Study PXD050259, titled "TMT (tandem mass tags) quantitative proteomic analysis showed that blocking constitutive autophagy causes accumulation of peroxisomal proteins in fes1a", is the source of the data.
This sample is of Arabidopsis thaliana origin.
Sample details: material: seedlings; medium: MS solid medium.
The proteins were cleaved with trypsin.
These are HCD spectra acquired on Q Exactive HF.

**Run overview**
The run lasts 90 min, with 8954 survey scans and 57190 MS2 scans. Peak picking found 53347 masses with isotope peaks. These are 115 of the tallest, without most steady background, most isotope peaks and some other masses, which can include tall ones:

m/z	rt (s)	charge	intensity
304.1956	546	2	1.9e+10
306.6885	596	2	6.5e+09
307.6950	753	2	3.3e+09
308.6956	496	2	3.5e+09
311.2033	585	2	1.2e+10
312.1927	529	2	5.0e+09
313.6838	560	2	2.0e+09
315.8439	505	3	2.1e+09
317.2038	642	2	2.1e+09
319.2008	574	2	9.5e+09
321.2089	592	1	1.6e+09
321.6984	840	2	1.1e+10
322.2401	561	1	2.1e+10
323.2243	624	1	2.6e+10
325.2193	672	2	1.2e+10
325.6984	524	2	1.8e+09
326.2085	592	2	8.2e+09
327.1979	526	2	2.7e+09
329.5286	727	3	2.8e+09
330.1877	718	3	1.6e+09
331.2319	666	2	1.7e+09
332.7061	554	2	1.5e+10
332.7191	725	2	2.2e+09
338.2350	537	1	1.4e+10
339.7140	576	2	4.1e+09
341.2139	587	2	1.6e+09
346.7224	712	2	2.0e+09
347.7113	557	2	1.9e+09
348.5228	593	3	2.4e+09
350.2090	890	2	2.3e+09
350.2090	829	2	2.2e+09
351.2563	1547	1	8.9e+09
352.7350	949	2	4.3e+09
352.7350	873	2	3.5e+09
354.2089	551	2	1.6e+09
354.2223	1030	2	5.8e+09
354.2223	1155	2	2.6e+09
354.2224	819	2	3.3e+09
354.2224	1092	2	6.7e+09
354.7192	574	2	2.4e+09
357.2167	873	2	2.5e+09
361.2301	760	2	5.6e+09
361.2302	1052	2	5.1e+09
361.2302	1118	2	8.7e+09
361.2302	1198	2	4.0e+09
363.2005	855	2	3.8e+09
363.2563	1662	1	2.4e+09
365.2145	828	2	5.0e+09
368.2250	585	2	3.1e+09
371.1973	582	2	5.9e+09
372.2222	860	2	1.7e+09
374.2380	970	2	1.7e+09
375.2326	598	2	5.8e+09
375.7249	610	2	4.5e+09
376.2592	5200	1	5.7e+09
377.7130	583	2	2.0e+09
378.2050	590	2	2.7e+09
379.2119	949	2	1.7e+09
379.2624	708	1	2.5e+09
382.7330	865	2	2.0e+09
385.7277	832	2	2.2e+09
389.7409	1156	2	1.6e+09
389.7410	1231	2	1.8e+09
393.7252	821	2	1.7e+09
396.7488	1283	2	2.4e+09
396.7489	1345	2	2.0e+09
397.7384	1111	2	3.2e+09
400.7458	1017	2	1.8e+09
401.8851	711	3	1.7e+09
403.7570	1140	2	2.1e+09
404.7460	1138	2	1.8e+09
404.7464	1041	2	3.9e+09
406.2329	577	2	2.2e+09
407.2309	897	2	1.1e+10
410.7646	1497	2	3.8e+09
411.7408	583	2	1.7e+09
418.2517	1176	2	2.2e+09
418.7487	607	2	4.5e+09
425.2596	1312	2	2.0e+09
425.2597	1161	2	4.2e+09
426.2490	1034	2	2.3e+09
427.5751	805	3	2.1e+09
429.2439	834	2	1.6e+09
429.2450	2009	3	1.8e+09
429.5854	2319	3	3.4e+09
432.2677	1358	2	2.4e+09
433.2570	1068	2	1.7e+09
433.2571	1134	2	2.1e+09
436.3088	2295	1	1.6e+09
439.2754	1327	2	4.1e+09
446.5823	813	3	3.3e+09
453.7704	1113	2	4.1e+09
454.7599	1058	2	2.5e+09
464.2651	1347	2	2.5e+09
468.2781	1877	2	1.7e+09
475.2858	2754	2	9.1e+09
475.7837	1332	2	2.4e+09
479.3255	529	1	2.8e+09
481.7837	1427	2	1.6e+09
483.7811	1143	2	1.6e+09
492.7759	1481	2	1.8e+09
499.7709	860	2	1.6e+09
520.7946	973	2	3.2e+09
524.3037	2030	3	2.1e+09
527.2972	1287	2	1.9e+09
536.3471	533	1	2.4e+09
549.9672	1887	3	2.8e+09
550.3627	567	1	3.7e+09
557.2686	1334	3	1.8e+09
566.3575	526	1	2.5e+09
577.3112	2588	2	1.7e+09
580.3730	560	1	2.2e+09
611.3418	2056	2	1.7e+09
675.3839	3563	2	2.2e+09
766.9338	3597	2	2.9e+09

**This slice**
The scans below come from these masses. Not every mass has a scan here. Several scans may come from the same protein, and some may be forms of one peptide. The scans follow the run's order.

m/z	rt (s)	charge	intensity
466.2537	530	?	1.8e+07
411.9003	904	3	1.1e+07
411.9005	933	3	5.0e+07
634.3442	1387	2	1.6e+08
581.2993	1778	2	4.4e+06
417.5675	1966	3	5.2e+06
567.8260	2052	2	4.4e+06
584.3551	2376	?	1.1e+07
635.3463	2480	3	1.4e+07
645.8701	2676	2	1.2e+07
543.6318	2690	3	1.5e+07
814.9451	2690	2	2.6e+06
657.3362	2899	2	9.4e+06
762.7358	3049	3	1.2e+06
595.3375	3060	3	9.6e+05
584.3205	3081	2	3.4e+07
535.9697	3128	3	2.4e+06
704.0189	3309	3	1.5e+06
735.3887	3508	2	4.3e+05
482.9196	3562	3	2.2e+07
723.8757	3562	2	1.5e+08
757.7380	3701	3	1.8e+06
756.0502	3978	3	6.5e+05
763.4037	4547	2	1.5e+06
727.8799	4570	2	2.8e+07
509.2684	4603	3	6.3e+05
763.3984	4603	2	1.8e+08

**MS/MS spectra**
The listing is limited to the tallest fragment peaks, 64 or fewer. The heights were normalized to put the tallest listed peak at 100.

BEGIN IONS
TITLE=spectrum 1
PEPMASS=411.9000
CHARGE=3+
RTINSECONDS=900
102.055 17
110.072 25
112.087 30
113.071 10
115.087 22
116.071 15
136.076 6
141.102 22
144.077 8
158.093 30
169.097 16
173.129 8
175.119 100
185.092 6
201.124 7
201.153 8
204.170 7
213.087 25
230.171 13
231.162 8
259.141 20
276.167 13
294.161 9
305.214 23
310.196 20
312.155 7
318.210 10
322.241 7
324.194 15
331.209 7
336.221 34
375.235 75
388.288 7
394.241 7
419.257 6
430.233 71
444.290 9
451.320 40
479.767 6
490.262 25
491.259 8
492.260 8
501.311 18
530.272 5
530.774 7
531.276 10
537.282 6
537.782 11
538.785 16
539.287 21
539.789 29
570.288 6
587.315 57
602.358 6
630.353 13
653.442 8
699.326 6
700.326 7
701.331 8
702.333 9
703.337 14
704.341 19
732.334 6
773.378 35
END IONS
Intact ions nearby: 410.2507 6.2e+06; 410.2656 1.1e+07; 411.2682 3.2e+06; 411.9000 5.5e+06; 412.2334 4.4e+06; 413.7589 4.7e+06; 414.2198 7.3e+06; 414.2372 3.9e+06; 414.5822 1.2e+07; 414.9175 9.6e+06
Ion assignments:
- 102.06: E immonium
- 112.09: R-NH3 immonium
- 158.09: y1-NH3+
- 173.13: int(VT-CO)
- 175.12: y1+
- 185.09: int(PD-CO)
- 201.12: int(VT)
- 213.09: int(PD)
- 231.16: b1++
- 259.14: y2-NH3+
- 276.17: y2+
- 294.16: y5++
- 305.21: cleaved tag
- 312.16: int(PDV)
- 324.19: b3++
- 375.24: y3+
- 430.23: b5++
- 479.77: b6++
- 490.26: y4+
- 501.31: b2-NH3+
- 570.29: y5-NH3+
- 587.32: y5+
- 630.35: b3-NH3+
- 699.33: y6-NH3+
- 773.38: y7+
Peptide call: [TMTpro]-RGEPDVTR [0.99]
Protein: Serine/threonine-protein phosphatase PP2A-3 catalytic subunit (PP2A3, Q07100) (or a close relative)

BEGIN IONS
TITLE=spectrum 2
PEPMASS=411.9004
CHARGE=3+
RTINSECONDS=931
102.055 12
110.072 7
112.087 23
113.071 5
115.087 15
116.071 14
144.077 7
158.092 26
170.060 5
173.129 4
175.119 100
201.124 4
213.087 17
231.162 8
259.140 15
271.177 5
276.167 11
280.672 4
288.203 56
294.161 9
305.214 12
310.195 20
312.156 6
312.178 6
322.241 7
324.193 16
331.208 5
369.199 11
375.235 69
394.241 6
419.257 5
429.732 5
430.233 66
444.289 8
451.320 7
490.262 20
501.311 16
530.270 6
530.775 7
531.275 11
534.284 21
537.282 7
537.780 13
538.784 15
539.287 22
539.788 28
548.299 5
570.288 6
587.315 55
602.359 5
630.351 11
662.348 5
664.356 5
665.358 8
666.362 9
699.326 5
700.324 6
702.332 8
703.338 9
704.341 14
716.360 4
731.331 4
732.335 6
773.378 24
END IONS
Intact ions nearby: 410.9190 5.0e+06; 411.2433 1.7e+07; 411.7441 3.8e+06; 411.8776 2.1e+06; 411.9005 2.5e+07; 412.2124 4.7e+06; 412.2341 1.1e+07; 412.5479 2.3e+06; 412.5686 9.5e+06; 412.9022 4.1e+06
The same precursor as scan 1. The peaks in common include scan 1's b5++, y1+, y2+, y3+, y4+, y5+, y5++ and y7+.
Ion assignments:
- 102.06: E immonium
- 112.09: R-NH3 immonium
- 158.09: y1-NH3+
- 173.13: int(VT-CO)
- 175.12: y1+
- 201.12: int(VT)
- 213.09: int(PD)
- 231.16: b1++
- 259.14: y2-NH3+
- 276.17: y2+
- 294.16: y5++
- 305.21: cleaved tag
- 312.16: int(PDV)
- 324.19: b3++
- 375.24: y3+
- 430.23: b5++
- 490.26: y4+
- 501.31: b2-NH3+
- 570.29: y5-NH3+
- 587.32: y5+
- 630.35: b3-NH3+
- 699.33: y6-NH3+
- 716.36: y6+
- 773.38: y7+
Peptide call: [TMTpro]-RGEPDVTR [0.99]
Protein: Serine/threonine-protein phosphatase PP2A-3 catalytic subunit (PP2A3, Q07100) (or a close relative)

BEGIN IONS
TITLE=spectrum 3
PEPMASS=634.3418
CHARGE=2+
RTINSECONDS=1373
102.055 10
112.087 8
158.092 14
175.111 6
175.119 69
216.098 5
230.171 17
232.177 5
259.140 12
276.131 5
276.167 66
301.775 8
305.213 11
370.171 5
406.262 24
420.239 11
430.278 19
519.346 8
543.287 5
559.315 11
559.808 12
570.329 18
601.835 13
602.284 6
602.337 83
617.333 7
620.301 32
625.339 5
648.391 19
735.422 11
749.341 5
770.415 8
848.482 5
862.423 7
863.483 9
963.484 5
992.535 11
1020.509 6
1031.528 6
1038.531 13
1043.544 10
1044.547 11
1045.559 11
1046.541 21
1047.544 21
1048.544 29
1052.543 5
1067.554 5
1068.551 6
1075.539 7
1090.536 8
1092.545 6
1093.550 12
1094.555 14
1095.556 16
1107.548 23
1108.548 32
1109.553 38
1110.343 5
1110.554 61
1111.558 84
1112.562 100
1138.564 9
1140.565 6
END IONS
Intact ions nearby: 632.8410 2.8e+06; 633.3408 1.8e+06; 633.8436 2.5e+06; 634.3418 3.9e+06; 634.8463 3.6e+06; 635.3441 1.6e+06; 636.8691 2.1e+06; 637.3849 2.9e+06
Ion assignments:
- 102.06: E immonium
- 112.09: R-NH3 immonium
- 158.09: y1-NH3+
- 175.12: y1+
- 259.14: y2-NH3+
- 276.17: y2+
- 305.21: cleaved tag
- 406.26: b1+
- 519.35: b2+
- 602.28: y5-H2O+
- 620.30: y5+
- 625.34: precursor-H2O++
- 648.39: b3+
- 735.42: b4+
- 749.34: y6+
- 862.42: y7+
- 863.48: b5+
- 992.54: b6+
Peptide call: [TMTpro]-TLESQETR [0.99]
Protein: Peptidyl-prolyl cis-trans isomerase CYP20-3, chloroplastic (CYP20-3, P34791)

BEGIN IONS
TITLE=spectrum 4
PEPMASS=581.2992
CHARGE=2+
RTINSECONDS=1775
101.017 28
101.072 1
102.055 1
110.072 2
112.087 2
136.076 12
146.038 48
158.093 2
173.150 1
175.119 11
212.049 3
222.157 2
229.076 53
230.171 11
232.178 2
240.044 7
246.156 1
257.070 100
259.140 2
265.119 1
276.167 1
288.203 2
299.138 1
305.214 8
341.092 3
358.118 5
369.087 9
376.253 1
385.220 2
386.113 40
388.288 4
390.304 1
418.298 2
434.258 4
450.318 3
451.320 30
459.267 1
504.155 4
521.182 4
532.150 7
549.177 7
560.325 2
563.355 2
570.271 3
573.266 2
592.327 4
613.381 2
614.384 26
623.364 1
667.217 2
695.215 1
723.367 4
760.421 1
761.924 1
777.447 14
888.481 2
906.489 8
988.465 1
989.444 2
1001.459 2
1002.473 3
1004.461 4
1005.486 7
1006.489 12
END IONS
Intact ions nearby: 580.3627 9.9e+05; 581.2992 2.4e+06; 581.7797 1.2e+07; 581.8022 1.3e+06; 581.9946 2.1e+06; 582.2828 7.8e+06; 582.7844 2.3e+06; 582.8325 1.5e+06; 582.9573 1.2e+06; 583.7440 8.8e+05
Ion assignments:
- 102.06: E immonium
- 112.09: R-NH3 immonium
- 136.08: Y immonium
- 158.09: y1-NH3+
- 175.12: y1+
- 259.14: y2-NH3+
- 276.17: y2+
- 305.21: cleaved tag
- 376.25: b1+
- 570.27: y4+
- 592.33: b3+
- 723.37: b4+
Peptide call: [TMTpro]-ASEMYTR [0.90]
Protein: Uncharacterized TPR repeat-containing protein At1g05150 (At1g05150, O23052) (or a close relative)

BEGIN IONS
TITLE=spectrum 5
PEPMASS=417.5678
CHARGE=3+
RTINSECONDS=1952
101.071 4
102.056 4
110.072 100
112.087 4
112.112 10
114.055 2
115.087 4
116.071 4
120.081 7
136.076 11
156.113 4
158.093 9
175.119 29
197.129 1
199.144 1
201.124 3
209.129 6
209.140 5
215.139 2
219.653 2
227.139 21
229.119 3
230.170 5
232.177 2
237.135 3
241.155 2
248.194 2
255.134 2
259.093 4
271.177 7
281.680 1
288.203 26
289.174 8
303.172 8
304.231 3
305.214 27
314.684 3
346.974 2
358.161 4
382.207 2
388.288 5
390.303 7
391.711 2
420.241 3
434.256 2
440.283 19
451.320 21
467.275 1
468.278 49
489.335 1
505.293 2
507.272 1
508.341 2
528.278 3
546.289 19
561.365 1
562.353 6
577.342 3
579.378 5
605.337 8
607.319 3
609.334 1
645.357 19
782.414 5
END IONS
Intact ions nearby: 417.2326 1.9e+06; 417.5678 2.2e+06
Ion assignments:
- 102.06: E immonium
- 110.07: H immonium
- 112.09: R-NH3 immonium
- 136.08: Y immonium
- 158.09: y1-NH3+
- 175.12: y1+
- 201.12: int(VE-CO)
- 209.13: y3++
- 209.14: int(HV-CO)
- 229.12: int(VE)
- 237.14: int(HV)
- 259.09: int(EE)
- 271.18: y2-NH3+
- 288.20: y2+
- 303.17: b2++
- 305.21: cleaved tag
- 358.16: int(VEE)
- 391.71: y6++
- 440.28: a1+
- 468.28: b1+
- 528.28: y4-H2O+
- 546.29: y4+
- 577.34: a2+
- 605.34: b2+
- 645.36: y5+
- 782.41: y6+
Peptide call: [TMTpro]-YHVEEIR picked at isotope +1 [0.99]
Protein: tRNase Z TRZ2, chloroplastic (TRZ2, Q8L633)

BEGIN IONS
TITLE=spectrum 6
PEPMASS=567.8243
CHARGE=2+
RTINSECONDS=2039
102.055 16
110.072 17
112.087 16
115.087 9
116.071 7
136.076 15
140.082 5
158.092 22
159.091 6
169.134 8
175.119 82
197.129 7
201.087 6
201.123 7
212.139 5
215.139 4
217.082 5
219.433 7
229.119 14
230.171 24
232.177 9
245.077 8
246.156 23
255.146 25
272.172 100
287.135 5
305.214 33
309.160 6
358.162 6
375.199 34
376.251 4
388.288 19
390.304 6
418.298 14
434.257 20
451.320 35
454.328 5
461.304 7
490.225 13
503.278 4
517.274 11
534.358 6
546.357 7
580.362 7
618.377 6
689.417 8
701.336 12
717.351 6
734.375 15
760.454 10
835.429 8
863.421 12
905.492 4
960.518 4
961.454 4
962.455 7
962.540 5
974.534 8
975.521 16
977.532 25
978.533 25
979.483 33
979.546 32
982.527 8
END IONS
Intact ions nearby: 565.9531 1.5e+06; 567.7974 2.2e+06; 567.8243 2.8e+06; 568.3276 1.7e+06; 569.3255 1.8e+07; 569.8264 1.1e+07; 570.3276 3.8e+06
Ion assignments:
- 102.06: E immonium
- 112.09: R-NH3 immonium
- 158.09: y1-NH3+
- 175.12: y1+
- 287.14: y2-NH3+
- 305.21: cleaved tag
- 375.20: y3+
- 390.30: a1+
- 418.30: b1+
- 517.27: y5+
- 618.38: b3+
- 689.42: b4+
- 717.35: y7+
- 760.45: b5+
Peptide call: [TMTpro]-LAEAAAER [0.95]
Protein: Serine/threonine protein phosphatase 2A 57 kDa regulatory subunit B' beta isoform (B'BETA, O04376)

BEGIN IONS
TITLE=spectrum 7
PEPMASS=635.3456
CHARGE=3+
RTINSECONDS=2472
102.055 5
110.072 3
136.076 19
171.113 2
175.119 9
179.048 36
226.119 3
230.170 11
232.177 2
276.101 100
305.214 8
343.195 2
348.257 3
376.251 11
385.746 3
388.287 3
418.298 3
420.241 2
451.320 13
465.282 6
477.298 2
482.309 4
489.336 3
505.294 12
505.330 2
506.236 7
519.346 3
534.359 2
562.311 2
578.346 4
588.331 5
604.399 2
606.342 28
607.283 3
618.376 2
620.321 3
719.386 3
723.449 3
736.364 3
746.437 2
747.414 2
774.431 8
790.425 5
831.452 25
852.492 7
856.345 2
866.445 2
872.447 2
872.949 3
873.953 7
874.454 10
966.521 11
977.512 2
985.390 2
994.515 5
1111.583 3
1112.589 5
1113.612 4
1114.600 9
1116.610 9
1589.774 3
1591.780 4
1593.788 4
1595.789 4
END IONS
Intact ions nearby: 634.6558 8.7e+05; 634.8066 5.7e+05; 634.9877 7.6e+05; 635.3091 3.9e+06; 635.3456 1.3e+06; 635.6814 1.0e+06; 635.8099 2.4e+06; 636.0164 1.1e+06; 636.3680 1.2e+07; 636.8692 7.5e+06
Ion assignments:
- 102.06: E immonium
- 136.08: Y immonium
- 305.21: cleaved tag
- 348.26: a1+
- 376.25: b1+
- 385.75: y3++
- 451.32: y1+
- 489.34: b2+
- 618.38: b3+
- 747.41: b4+
Peptide call: [TMTpro]-AIEEEEEYRK[TMTpro] [0.90]
Protein: tRNase Z TRZ2, chloroplastic (TRZ2, Q8L633)

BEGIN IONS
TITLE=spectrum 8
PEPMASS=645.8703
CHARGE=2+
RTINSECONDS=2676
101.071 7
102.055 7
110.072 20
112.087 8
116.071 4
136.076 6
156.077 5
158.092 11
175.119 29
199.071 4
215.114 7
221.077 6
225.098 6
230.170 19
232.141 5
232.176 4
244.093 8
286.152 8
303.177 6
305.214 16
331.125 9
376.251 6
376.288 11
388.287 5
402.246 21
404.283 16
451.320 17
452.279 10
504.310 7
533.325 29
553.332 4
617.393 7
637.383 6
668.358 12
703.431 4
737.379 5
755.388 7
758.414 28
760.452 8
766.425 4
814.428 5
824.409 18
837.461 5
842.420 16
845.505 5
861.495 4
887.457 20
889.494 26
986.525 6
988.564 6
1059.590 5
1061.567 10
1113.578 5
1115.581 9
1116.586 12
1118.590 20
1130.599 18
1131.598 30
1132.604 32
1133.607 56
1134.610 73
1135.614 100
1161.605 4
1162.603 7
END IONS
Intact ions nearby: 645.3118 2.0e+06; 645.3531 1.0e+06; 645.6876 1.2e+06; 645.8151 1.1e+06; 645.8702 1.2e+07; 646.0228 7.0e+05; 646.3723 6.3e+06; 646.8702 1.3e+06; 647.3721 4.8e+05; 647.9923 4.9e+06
Ion assignments:
- 102.06: E immonium
- 112.09: R-NH3 immonium
- 158.09: y1-NH3+
- 175.12: y1+
- 215.11: y2-NH3+
- 232.14: y2+
- 244.09: int(GGE)
- 286.15: y3-NH3+
- 303.18: y3+
- 305.21: cleaved tag
- 376.29: a1+
- 402.25: y4+
- 404.28: b1+
- 533.33: b2+
- 703.43: b4+
- 758.41: y8+
- 760.45: b5+
- 861.50: a6+
- 887.46: y9+
- 889.49: b6+
- 988.56: b7+
Peptide call: [TMTpro]-VEIGGEVAGR [0.99]
Protein: Peptidyl-prolyl cis-trans isomerase CYP20-3, chloroplastic (CYP20-3, P34791)

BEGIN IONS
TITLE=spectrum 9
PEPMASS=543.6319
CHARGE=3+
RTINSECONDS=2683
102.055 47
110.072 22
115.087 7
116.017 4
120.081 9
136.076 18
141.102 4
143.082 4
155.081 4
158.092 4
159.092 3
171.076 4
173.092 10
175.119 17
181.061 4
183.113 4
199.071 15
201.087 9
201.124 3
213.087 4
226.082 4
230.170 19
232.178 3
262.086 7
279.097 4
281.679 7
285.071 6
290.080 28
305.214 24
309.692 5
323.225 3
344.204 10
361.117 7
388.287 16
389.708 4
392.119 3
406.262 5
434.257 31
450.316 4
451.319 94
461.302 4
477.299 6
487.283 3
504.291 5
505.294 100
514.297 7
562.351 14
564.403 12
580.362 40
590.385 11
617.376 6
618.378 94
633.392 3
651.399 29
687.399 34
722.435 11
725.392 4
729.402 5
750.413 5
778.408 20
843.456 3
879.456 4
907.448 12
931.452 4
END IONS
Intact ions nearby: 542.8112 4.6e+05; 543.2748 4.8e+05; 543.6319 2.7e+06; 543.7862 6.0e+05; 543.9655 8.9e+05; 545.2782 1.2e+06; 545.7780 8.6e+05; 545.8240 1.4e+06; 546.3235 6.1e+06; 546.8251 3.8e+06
Ion assignments:
- 102.06: E immonium
- 115.09: int(AA-CO)
- 143.08: int(AA)
- 173.09: int(EA-CO)
- 201.09: int(EA)
- 262.09: int(C[Carbamidomethyl]E-CO)
- 281.68: y2-H2O++
- 290.08: int(C[Carbamidomethyl]E)
- 305.21: cleaved tag
- 361.12: int(C[Carbamidomethyl]EA)
- 406.26: a1+
- 434.26: b1+
- 451.32: y1+
- 477.30: a2+
- 487.28: b2-H2O+
- 505.29: b2+
- 562.35: y2-H2O+
- 580.36: y2+
- 590.39: a3+
- 618.38: b3+
- 633.39: y3-H2O+
- 651.40: y3+
- 722.44: y4+
- 750.41: a4+
- 778.41: b4+
- 879.46: a5+
- 907.45: b5+
Peptide call: [TMTpro]-EAIC[Carbamidomethyl]EAAEK[TMTpro] [0.99]
Protein: hypothetical protein (At1g68300, A0A178W6R0)

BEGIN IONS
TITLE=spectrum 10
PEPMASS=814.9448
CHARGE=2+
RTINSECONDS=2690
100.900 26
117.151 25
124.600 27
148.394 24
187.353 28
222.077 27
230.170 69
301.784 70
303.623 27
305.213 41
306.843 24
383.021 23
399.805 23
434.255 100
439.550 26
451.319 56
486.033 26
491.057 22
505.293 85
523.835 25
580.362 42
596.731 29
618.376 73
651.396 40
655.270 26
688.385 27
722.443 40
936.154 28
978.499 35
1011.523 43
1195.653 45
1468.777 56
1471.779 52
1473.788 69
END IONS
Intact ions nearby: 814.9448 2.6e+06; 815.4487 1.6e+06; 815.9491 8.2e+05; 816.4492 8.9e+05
Same neutral mass as scan 9, in a different charge state and at about the same time. The peaks in common include that scan's b1+, b2+, b3+, y1+, y2+, y3+ and y4+.
Ion assignments:
- 305.21: cleaved tag
- 434.26: b1+
- 451.32: y1+
- 505.29: b2+
- 580.36: y2+
- 618.38: b3+
- 651.40: y3+
- 722.44: y4+
- 978.50: b6+
- 1011.52: y6+
Peptide call: [TMTpro]-EAIC[Carbamidomethyl]EAAEK[TMTpro] [0.99]
Protein: hypothetical protein (At1g68300, A0A178W6R0)

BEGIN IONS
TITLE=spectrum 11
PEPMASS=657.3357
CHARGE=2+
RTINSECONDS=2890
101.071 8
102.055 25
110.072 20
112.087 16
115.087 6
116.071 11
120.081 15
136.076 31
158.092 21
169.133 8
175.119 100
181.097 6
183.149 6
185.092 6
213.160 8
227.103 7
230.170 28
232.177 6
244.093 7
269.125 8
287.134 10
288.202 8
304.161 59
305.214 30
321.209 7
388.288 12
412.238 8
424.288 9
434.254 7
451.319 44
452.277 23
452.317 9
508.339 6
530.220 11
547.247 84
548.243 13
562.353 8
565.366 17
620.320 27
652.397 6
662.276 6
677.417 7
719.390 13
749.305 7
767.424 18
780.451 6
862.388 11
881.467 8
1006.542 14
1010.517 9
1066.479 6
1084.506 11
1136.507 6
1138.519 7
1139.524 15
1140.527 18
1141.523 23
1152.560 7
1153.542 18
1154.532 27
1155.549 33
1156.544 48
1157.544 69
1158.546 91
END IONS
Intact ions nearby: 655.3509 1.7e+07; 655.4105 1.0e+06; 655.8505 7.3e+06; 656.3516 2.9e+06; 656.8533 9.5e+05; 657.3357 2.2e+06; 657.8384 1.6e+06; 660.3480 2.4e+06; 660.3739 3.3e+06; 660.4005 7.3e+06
Ion assignments:
- 102.06: E immonium
- 112.09: R-NH3 immonium
- 120.08: F immonium
- 158.09: y1-NH3+
- 175.12: y1+
- 287.13: y2-NH3+
- 304.16: y2+
- 305.21: cleaved tag
- 424.29: a1+
- 452.28: b1+
- 530.22: y4-NH3+
- 547.25: y4+
- 565.37: b2+
- 652.40: b3+
- 662.28: y5+
- 749.31: y6+
- 767.42: b4+
- 862.39: y7+
- 881.47: b5+
- 1010.52: b6+
Peptide call: [TMTpro]-FLSDNEER [0.99]
Protein: T24P13.14 (Q9LQX6)

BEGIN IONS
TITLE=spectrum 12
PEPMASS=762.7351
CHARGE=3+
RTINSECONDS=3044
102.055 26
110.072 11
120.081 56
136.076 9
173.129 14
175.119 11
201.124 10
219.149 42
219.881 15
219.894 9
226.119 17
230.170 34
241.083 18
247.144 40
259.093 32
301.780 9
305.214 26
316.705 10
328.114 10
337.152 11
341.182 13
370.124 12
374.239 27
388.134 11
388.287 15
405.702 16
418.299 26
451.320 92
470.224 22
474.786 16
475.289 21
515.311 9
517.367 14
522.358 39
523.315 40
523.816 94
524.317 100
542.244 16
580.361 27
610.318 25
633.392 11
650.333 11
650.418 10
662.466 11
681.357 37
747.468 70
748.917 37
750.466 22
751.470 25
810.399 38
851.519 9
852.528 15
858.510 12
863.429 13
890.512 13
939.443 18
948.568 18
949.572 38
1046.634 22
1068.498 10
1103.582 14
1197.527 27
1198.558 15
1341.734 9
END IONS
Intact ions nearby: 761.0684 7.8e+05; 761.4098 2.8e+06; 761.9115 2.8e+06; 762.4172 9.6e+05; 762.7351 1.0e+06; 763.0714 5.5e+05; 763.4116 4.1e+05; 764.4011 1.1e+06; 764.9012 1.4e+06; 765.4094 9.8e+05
Ion assignments:
- 102.06: E immonium
- 305.21: cleaved tag
- 370.12: int(EEE-H2O)
- 374.24: y4++
- 388.13: int(EEE)
- 451.32: y1+
- 522.36: y2+
- 610.32: b3+
- 633.39: y3-NH3+
- 650.42: y3+
- 681.36: b4+
- 747.47: y4+
- 810.40: b5+
- 858.51: y5-H2O+
- 939.44: b6+
- 1197.53: b8+
Peptide call: [TMTpro]-SM[Oxidation]AAEEEEVIEPQAK[TMTpro] picked at isotope +1 [0.99]
Protein: Peptidyl-prolyl cis-trans isomerase CYP20-3, chloroplastic (CYP20-3, P34791)

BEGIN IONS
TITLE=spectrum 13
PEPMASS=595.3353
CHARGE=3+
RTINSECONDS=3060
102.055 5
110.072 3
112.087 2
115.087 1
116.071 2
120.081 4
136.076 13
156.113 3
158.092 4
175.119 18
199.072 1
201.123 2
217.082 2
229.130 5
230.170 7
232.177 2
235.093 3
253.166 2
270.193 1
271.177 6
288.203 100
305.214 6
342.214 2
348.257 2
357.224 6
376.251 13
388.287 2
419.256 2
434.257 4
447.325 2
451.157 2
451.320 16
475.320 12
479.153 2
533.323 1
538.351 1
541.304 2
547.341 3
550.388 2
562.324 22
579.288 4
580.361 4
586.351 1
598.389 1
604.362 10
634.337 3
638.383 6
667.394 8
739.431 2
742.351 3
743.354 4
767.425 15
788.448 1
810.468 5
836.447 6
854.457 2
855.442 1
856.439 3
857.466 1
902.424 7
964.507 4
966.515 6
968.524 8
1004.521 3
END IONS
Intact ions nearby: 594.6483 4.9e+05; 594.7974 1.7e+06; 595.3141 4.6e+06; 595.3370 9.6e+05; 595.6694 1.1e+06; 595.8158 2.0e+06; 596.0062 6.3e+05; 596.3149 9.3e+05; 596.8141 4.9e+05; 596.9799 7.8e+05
Ion assignments:
- 102.06: E immonium
- 305.21: cleaved tag
- 434.26: b1+
- 451.32: y1+
- 547.34: b2+
- 580.36: y2+
- 586.35: b3-H2O+
- 604.36: b3+
- 667.39: y3+
- 788.45: b5+
- 857.47: b6-H2O+
- 1004.52: b7+
Peptide call: [TMTpro]-ELGPSSEISEK[TMTpro] [0.90]
Protein: Uncharacterized TPR repeat-containing protein At1g05150 (At1g05150, O23052)

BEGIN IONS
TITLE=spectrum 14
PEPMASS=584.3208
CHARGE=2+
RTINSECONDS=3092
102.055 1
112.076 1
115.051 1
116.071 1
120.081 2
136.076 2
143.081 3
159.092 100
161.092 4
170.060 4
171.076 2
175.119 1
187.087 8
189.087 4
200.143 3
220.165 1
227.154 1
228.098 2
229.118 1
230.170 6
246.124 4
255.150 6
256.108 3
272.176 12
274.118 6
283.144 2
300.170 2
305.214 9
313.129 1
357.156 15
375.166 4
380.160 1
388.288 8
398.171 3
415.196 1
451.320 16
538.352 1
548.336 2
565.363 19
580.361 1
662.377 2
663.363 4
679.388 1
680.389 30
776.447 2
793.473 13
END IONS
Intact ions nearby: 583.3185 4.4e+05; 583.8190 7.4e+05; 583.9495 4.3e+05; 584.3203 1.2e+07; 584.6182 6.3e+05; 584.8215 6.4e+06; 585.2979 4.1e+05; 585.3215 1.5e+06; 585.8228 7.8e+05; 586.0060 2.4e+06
Ion assignments:
- 159.09: W immonium
- 161.09: a2+
- 171.08: b2-H2O+
- 189.09: b2+
- 229.12: int(LD)
- 246.12: int(SW-CO)
- 256.11: int(SW-H2O)
- 272.18: int(WL-CO)
- 274.12: int(SW)
- 300.17: int(WL)
- 305.21: cleaved tag
- 357.16: b3-H2O+
- 375.17: b3+
- 415.20: int(WLD)
- 451.32: y1+
- 548.34: y2-NH3+
- 565.36: y2+
- 662.38: y3-H2O+
- 663.36: y3-NH3+
- 680.39: y3+
- 776.45: y4-NH3+
- 793.47: y4+
Peptide call: TSWLDNK[TMTpro] [0.98]
Protein: Peptidyl-prolyl cis-trans isomerase CYP20-3, chloroplastic (CYP20-3, P34791)

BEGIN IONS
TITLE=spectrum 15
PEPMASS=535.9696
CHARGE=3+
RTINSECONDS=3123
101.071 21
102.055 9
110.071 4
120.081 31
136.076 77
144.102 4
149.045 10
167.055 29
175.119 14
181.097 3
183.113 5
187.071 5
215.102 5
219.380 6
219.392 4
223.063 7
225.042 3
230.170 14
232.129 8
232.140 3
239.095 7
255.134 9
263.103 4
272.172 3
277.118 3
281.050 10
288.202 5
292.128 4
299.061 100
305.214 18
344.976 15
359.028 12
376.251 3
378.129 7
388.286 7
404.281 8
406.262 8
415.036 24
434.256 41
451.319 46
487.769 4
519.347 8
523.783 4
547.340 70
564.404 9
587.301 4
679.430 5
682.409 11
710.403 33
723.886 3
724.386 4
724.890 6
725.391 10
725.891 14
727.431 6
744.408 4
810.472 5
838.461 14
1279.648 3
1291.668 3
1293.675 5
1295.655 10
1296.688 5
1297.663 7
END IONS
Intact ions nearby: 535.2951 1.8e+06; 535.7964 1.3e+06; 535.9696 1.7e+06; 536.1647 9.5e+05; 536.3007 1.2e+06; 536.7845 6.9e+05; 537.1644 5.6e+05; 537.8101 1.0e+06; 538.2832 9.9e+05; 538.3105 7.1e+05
Ion assignments: nothing assigned
Peptide call: no reliable match

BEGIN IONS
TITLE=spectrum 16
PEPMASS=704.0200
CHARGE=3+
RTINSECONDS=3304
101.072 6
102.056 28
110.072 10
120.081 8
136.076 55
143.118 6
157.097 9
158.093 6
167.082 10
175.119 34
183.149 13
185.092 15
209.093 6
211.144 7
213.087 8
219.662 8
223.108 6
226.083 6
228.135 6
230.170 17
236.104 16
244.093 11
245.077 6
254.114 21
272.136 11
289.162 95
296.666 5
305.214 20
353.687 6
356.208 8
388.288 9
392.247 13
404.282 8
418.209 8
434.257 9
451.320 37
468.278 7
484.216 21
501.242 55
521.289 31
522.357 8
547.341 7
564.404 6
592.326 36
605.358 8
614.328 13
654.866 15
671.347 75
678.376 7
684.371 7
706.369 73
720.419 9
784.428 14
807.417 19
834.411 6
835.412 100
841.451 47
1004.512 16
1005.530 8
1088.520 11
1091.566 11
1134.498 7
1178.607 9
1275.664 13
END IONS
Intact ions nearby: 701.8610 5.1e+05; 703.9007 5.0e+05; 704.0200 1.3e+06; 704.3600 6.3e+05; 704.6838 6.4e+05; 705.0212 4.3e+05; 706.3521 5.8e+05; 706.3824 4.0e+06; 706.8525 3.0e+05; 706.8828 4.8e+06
Ion assignments:
- 102.06: E immonium
- 136.08: Y immonium
- 157.10: int(PS-CO)
- 158.09: y1-NH3+
- 167.08: int(PS-H2O)
- 175.12: y1+
- 183.15: int(LP-CO)
- 185.09: int(PS)
- 211.14: int(LP)
- 213.09: int(PD)
- 226.08: int(NE-H2O)
- 228.14: int(GIG)
- 244.09: int(NE)
- 272.14: y2-NH3+
- 289.16: y2+
- 305.21: cleaved tag
- 392.25: b1+
- 484.22: y4-NH3+
- 501.24: y4+
- 521.29: b2+
- 592.33: b3+
- 614.33: y5+
- 671.35: y6+
- 678.38: a4+
- 706.37: b4+
- 784.43: y7+
- 807.42: a5+
- 835.41: b5+
- 841.45: y8+
- 1004.51: y9+
- 1088.52: b8-H2O+
Peptide call: [TMTpro]-SEANEPSSYGIGLPDNR [0.99]
Protein: Serine/threonine protein phosphatase 2A 57 kDa regulatory subunit B' beta isoform (B'BETA, O04376)

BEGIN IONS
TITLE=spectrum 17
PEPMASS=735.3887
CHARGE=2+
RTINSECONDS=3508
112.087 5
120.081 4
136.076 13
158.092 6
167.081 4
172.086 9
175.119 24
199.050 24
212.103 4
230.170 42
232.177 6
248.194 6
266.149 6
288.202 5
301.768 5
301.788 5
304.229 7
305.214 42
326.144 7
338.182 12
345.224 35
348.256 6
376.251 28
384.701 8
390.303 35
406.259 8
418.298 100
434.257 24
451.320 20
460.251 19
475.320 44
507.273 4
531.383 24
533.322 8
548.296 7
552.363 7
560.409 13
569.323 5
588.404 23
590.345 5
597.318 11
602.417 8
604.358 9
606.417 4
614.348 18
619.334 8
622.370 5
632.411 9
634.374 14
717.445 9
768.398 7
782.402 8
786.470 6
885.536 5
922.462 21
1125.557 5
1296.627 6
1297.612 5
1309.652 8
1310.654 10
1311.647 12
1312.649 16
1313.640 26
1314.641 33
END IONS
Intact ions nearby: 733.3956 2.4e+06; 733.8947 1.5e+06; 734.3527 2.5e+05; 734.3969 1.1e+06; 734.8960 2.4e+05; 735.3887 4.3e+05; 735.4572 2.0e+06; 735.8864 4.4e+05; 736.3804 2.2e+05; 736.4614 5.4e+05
Ion assignments:
- 112.09: R-NH3 immonium
- 136.08: Y immonium
- 158.09: y1-NH3+
- 175.12: y1+
- 305.21: cleaved tag
- 345.22: y3+
- 460.25: y4+
- 548.30: b3+
- 619.33: b4+
- 782.40: b5+
- 922.46: y8+
Peptide call: [TMTpro]-GADAYIDDIGR [0.65]
Protein: Probable methyltransferase PMT16 (At2g45750, O80844), if the peptide is right

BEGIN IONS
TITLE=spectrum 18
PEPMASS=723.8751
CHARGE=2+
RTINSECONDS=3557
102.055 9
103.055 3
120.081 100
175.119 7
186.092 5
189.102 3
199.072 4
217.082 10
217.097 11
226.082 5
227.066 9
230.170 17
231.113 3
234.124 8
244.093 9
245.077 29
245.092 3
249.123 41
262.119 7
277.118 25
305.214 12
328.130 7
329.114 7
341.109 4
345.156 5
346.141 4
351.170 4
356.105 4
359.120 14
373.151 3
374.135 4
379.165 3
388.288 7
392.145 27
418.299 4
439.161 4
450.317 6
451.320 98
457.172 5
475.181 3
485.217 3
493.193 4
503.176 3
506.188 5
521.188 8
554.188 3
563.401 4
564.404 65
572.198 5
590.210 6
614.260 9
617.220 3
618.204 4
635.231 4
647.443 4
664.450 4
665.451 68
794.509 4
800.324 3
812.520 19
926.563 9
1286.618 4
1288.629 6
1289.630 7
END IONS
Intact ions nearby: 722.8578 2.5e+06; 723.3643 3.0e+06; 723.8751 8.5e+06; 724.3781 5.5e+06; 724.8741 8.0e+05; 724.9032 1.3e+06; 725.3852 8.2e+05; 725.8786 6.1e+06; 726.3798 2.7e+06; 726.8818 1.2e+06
Ion assignments:
- 102.06: E immonium
- 120.08: F immonium
- 217.08: int(ED-CO)
- 226.08: int(EN-H2O)
- 227.07: int(ED-H2O)
- 234.12: int(NF-CO)
- 244.09: int(EN)
- 245.08: int(ED)
- 249.12: a2+
- 262.12: int(NF)
- 277.12: b2+
- 305.21: cleaved tag
- 341.11: int(DEN-H2O)
- 359.12: int(DEN)
- 374.14: b3-H2O+
- 392.15: b3+
- 451.32: y1+
- 493.19: a4+
- 503.18: b4-H2O+
- 506.19: int(DENF)
- 521.19: b4+
- 564.40: y2+
- 617.22: b5-H2O+
- 618.20: b5-NH3+
- 635.23: b5+
- 647.44: y3-H2O+
- 665.45: y3+
- 794.51: y4-H2O+
- 812.52: y4+
- 926.56: y5+
Peptide call: FEDENFTLK[TMTpro] [0.99]
Protein: Peptidyl-prolyl cis-trans isomerase CYP20-3, chloroplastic (CYP20-3, P34791)

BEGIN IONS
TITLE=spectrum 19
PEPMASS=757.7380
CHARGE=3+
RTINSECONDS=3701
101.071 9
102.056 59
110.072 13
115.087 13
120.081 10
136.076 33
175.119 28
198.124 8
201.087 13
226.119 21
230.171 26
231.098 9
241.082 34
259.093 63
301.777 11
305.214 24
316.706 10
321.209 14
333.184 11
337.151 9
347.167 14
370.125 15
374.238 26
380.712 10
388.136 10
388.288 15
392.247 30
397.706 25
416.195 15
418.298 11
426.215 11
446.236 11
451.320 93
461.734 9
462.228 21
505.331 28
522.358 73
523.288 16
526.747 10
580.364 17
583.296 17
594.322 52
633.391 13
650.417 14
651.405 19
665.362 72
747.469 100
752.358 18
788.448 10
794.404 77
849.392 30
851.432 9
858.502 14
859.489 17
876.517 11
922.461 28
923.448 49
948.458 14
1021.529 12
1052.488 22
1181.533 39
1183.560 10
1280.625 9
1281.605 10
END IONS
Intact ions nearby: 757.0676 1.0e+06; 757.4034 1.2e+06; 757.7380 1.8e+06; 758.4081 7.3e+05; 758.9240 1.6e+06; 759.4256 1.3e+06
Ion assignments:
- 101.07: Q immonium
- 102.06: E immonium
- 198.12: int(PQ-CO)
- 201.09: int(AE)
- 226.12: int(PQ)
- 231.10: int(EE-CO)
- 241.08: int(EE-H2O)
- 259.09: int(EE)
- 305.21: cleaved tag
- 370.13: int(EEE-H2O)
- 374.24: y4++
- 388.14: int(EEE)
- 392.25: b1+
- 451.32: y1+
- 505.33: y2-NH3+
- 522.36: y2+
- 523.29: b2+
- 594.32: b3+
- 633.39: y3-NH3+
- 650.42: y3+
- 665.36: b4+
- 747.47: y4+
- 794.40: b5+
- 858.50: y5-H2O+
- 859.49: y5-NH3+
- 876.52: y5+
- 923.45: b6+
- 1052.49: b7+
- 1181.53: b8+
Peptide call: [TMTpro]-SMAAEEEEVIEPQAK[TMTpro] picked at isotope +2 [0.99]
Protein: Peptidyl-prolyl cis-trans isomerase CYP20-3, chloroplastic (CYP20-3, P34791)

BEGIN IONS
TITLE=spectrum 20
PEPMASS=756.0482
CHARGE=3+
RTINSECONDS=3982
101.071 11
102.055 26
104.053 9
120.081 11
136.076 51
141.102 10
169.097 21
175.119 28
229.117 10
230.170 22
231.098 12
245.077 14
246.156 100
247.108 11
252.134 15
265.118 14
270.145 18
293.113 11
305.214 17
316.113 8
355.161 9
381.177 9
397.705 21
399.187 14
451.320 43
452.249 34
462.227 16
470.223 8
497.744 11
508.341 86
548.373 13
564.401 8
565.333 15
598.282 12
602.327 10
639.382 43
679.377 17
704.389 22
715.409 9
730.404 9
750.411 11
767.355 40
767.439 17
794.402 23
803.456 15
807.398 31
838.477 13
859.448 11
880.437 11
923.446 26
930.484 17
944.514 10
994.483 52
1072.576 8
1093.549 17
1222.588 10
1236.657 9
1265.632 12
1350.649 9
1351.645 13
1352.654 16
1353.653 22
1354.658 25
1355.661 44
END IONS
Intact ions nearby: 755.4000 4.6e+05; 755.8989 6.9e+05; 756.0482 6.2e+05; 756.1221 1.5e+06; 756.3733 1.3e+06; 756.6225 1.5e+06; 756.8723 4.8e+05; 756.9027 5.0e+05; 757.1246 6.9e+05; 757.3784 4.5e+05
Ion assignments:
- 101.07: Q immonium
- 102.06: E immonium
- 104.05: M immonium
- 175.12: y1+
- 246.16: y2+
- 305.21: cleaved tag
- 602.33: y5+
- 715.41: y6+
- 767.36: b4+
- 880.44: b5+
- 944.51: y8+
- 994.48: b6+
- 1072.58: y9+
Peptide call: [TMTpro]-TMDDLNAEQTQIEQVAR [0.99]
Protein: Probable methyltransferase PMT16 (At2g45750, O80844)

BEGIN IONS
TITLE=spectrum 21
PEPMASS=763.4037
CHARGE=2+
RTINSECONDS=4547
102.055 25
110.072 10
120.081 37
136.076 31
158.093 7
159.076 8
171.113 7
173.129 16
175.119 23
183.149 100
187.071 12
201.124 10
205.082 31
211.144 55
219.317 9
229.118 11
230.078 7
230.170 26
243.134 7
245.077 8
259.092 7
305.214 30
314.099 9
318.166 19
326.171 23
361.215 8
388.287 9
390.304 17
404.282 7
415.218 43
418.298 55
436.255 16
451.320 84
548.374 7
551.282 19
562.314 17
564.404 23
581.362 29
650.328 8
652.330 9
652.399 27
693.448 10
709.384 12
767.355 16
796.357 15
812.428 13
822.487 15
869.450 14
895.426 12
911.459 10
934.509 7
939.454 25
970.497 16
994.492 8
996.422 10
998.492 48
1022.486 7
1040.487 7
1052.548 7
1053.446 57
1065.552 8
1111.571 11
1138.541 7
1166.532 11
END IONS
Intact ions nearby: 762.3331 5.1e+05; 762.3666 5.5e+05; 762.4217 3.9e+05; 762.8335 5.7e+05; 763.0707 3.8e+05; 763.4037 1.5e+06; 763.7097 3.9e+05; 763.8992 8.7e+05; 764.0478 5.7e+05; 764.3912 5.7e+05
Ion assignments:
- 102.06: E immonium
- 136.08: Y immonium
- 187.07: y2-H2O+
- 205.08: y2+
- 305.21: cleaved tag
- 318.17: y3+
- 326.17: int(PLD)
- 390.30: a1+
- 415.22: y4+
- 418.30: b1+
- 581.36: b2+
- 652.40: b3+
- 812.43: b4+
- 869.45: b5+
- 970.50: a6+
- 998.49: b6+
- 1111.57: b7+
Peptide call: [TMTpro]-IYAC[Carbamidomethyl]GELPLDA [0.90]
Protein: Peptidyl-prolyl cis-trans isomerase CYP20-3, chloroplastic (CYP20-3, P34791)

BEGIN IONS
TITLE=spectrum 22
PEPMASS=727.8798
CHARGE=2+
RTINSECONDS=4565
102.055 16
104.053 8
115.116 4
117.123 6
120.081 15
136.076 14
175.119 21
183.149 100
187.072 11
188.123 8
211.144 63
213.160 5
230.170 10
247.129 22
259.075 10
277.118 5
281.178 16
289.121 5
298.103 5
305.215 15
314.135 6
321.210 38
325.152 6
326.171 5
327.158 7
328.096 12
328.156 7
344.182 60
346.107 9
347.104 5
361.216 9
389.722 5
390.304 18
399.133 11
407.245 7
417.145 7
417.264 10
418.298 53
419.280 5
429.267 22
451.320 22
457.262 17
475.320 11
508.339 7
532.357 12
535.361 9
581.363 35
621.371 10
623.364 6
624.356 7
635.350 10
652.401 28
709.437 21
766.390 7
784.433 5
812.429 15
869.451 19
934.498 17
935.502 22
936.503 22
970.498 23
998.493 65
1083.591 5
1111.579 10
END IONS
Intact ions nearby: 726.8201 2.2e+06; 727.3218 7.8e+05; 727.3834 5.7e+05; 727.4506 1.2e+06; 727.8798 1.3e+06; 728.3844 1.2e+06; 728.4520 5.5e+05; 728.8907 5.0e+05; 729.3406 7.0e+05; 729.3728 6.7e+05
Against scan 21, this peptide measures about 71.05 Da lighter. Recurring here: that scan's b1+, b2+, b3+, b4+, b5+, b6+ and b7+.
Ion assignments:
- 102.06: E immonium
- 136.08: Y immonium
- 247.13: y2+
- 305.22: cleaved tag
- 326.17: y3-H2O+
- 344.18: y3+
- 347.10: int(C[Carbamidomethyl]GE)
- 390.30: a1+
- 418.30: b1+
- 457.26: y4+
- 581.36: b2+
- 652.40: b3+
- 784.43: a4+
- 812.43: b4+
- 869.45: b5+
- 970.50: a6+
- 998.49: b6+
- 1111.58: b7+
Peptide call: [TMTpro]-IYAC[Carbamidomethyl]GELPLD [0.99]
Protein: Peptidyl-prolyl cis-trans isomerase CYP20-3, chloroplastic (CYP20-3, P34791)

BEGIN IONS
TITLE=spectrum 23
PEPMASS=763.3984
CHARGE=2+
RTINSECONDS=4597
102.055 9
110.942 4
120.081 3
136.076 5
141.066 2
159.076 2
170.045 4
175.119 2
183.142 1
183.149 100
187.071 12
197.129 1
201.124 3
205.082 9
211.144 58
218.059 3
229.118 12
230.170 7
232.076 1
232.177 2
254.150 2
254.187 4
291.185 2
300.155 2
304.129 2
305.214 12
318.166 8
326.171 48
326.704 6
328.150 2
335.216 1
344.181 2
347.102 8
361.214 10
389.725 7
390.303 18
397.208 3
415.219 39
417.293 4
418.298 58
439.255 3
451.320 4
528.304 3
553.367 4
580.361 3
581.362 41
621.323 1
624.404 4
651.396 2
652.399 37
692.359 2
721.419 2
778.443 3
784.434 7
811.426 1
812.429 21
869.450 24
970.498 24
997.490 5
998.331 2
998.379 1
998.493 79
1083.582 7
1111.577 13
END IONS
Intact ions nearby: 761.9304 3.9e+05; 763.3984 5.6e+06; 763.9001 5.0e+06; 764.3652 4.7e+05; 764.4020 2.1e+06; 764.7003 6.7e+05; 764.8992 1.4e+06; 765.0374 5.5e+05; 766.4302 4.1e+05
The same precursor as scan 21. Shared peaks include scan 21's b3+, b4+, b5+, b6+, b7+, y2+, y3+ and y4+.
Ion assignments:
- 102.06: E immonium
- 136.08: Y immonium
- 183.15: int(LP-CO)
- 187.07: y2-H2O+
- 201.12: int(LD-CO)
- 205.08: y2+
- 211.14: int(LP)
- 218.06: int(C[Carbamidomethyl]G)
- 229.12: int(LD)
- 232.08: int(AC[Carbamidomethyl])
- 300.16: y3-H2O+
- 305.21: cleaved tag
- 318.17: y3+
- 326.17: int(PLD)
- 347.10: int(C[Carbamidomethyl]GE)
- 390.30: a1+
- 397.21: y4-H2O+
- 415.22: y4+
- 418.30: b1+
- 439.26: int(LPLD)
- 528.30: y5+
- 553.37: a2+
- 581.36: b2+
- 624.40: a3+
- 652.40: b3+
- 784.43: a4+
- 812.43: b4+
- 869.45: b5+
- 970.50: a6+
- 998.49: b6+
- 1083.58: a7+
- 1111.58: b7+
Peptide call: [TMTpro]-IYAC[Carbamidomethyl]GELPLDA [0.99]
Protein: Peptidyl-prolyl cis-trans isomerase CYP20-3, chloroplastic (CYP20-3, P34791)

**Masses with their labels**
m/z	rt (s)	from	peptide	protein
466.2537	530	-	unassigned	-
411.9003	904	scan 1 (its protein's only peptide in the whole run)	[TMTpro]-RGEPDVTR	PP2A3 (or a close relative) (rests on one peptide)
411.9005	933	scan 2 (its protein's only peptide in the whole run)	[TMTpro]-RGEPDVTR	PP2A3 (or a close relative) (rests on one peptide)
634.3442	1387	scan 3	[TMTpro]-TLESQETR	CYP20-3
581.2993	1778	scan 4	[TMTpro]-ASEMYTR	At1g05150 (or a close relative)
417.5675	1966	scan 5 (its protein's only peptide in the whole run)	[TMTpro]-YHVEEIR picked at isotope +1	TRZ2 (rests on one peptide)
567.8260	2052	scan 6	[TMTpro]-LAEAAAER	B'BETA
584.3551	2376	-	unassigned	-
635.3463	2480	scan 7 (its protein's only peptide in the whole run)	[TMTpro]-AIEEEEEYRK[TMTpro]	TRZ2 (rests on one peptide)
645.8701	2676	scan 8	[TMTpro]-VEIGGEVAGR	CYP20-3
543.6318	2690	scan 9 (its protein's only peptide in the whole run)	[TMTpro]-EAIC[Carbamidomethyl]EAAEK[TMTpro]	hypothetical protein (A0A178W6R0) (rests on one peptide)
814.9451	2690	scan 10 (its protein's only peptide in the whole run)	[TMTpro]-EAIC[Carbamidomethyl]EAAEK[TMTpro]	hypothetical protein (A0A178W6R0) (rests on one peptide)
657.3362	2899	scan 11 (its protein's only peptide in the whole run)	[TMTpro]-FLSDNEER	T24P13.14 (Q9LQX6) (rests on one peptide)
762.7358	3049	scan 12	[TMTpro]-SM[Oxidation]AAEEEEVIEPQAK[TMTpro] picked at isotope +1	CYP20-3
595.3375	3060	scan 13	[TMTpro]-ELGPSSEISEK[TMTpro]	At1g05150
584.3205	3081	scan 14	TSWLDNK[TMTpro]	CYP20-3
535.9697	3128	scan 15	unassigned	-
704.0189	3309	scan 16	[TMTpro]-SEANEPSSYGIGLPDNR	B'BETA
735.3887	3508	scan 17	[TMTpro]-GADAYIDDIGR (uncertain)	At2g45750, if the peptide is right
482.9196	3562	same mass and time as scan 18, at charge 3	FEDENFTLK[TMTpro]	CYP20-3
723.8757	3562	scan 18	FEDENFTLK[TMTpro]	CYP20-3
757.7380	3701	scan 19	[TMTpro]-SMAAEEEEVIEPQAK[TMTpro] picked at isotope +2	CYP20-3
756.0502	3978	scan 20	[TMTpro]-TMDDLNAEQTQIEQVAR	At2g45750
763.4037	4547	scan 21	[TMTpro]-IYAC[Carbamidomethyl]GELPLDA	CYP20-3
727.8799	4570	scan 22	[TMTpro]-IYAC[Carbamidomethyl]GELPLD	CYP20-3
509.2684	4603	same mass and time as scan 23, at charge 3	[TMTpro]-IYAC[Carbamidomethyl]GELPLDA	CYP20-3
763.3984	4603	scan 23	[TMTpro]-IYAC[Carbamidomethyl]GELPLDA	CYP20-3

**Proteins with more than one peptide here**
- Scans 3, 8, 12, 14, 18, 19, 21, 22 and 23: 7 peptides of Peptidyl-prolyl cis-trans isomerase CYP20-3, chloroplastic (CYP20-3, P34791). These scans cover residues 78-92, 101-110, 174-182, 210-216, 232-239 and 250-260 of its 260 residues.
- Scans 4 and 13: 2 peptides of Uncharacterized TPR repeat-containing protein At1g05150 (At1g05150, O23052). These scans cover residues 189-199 and 431-437 of its 808 residues. 1 of the peptides could also come from a close relative.
- Scans 5 and 7: 2 peptides of tRNase Z TRZ2, chloroplastic (TRZ2, Q8L633). These scans cover residues 57-66 and 322-328 of its 354 residues.
- Scans 6 and 16: 2 peptides of Serine/threonine protein phosphatase 2A 57 kDa regulatory subunit B' beta isoform (B'BETA, O04376). These scans cover residues 16-32 and 479-486 of its 499 residues.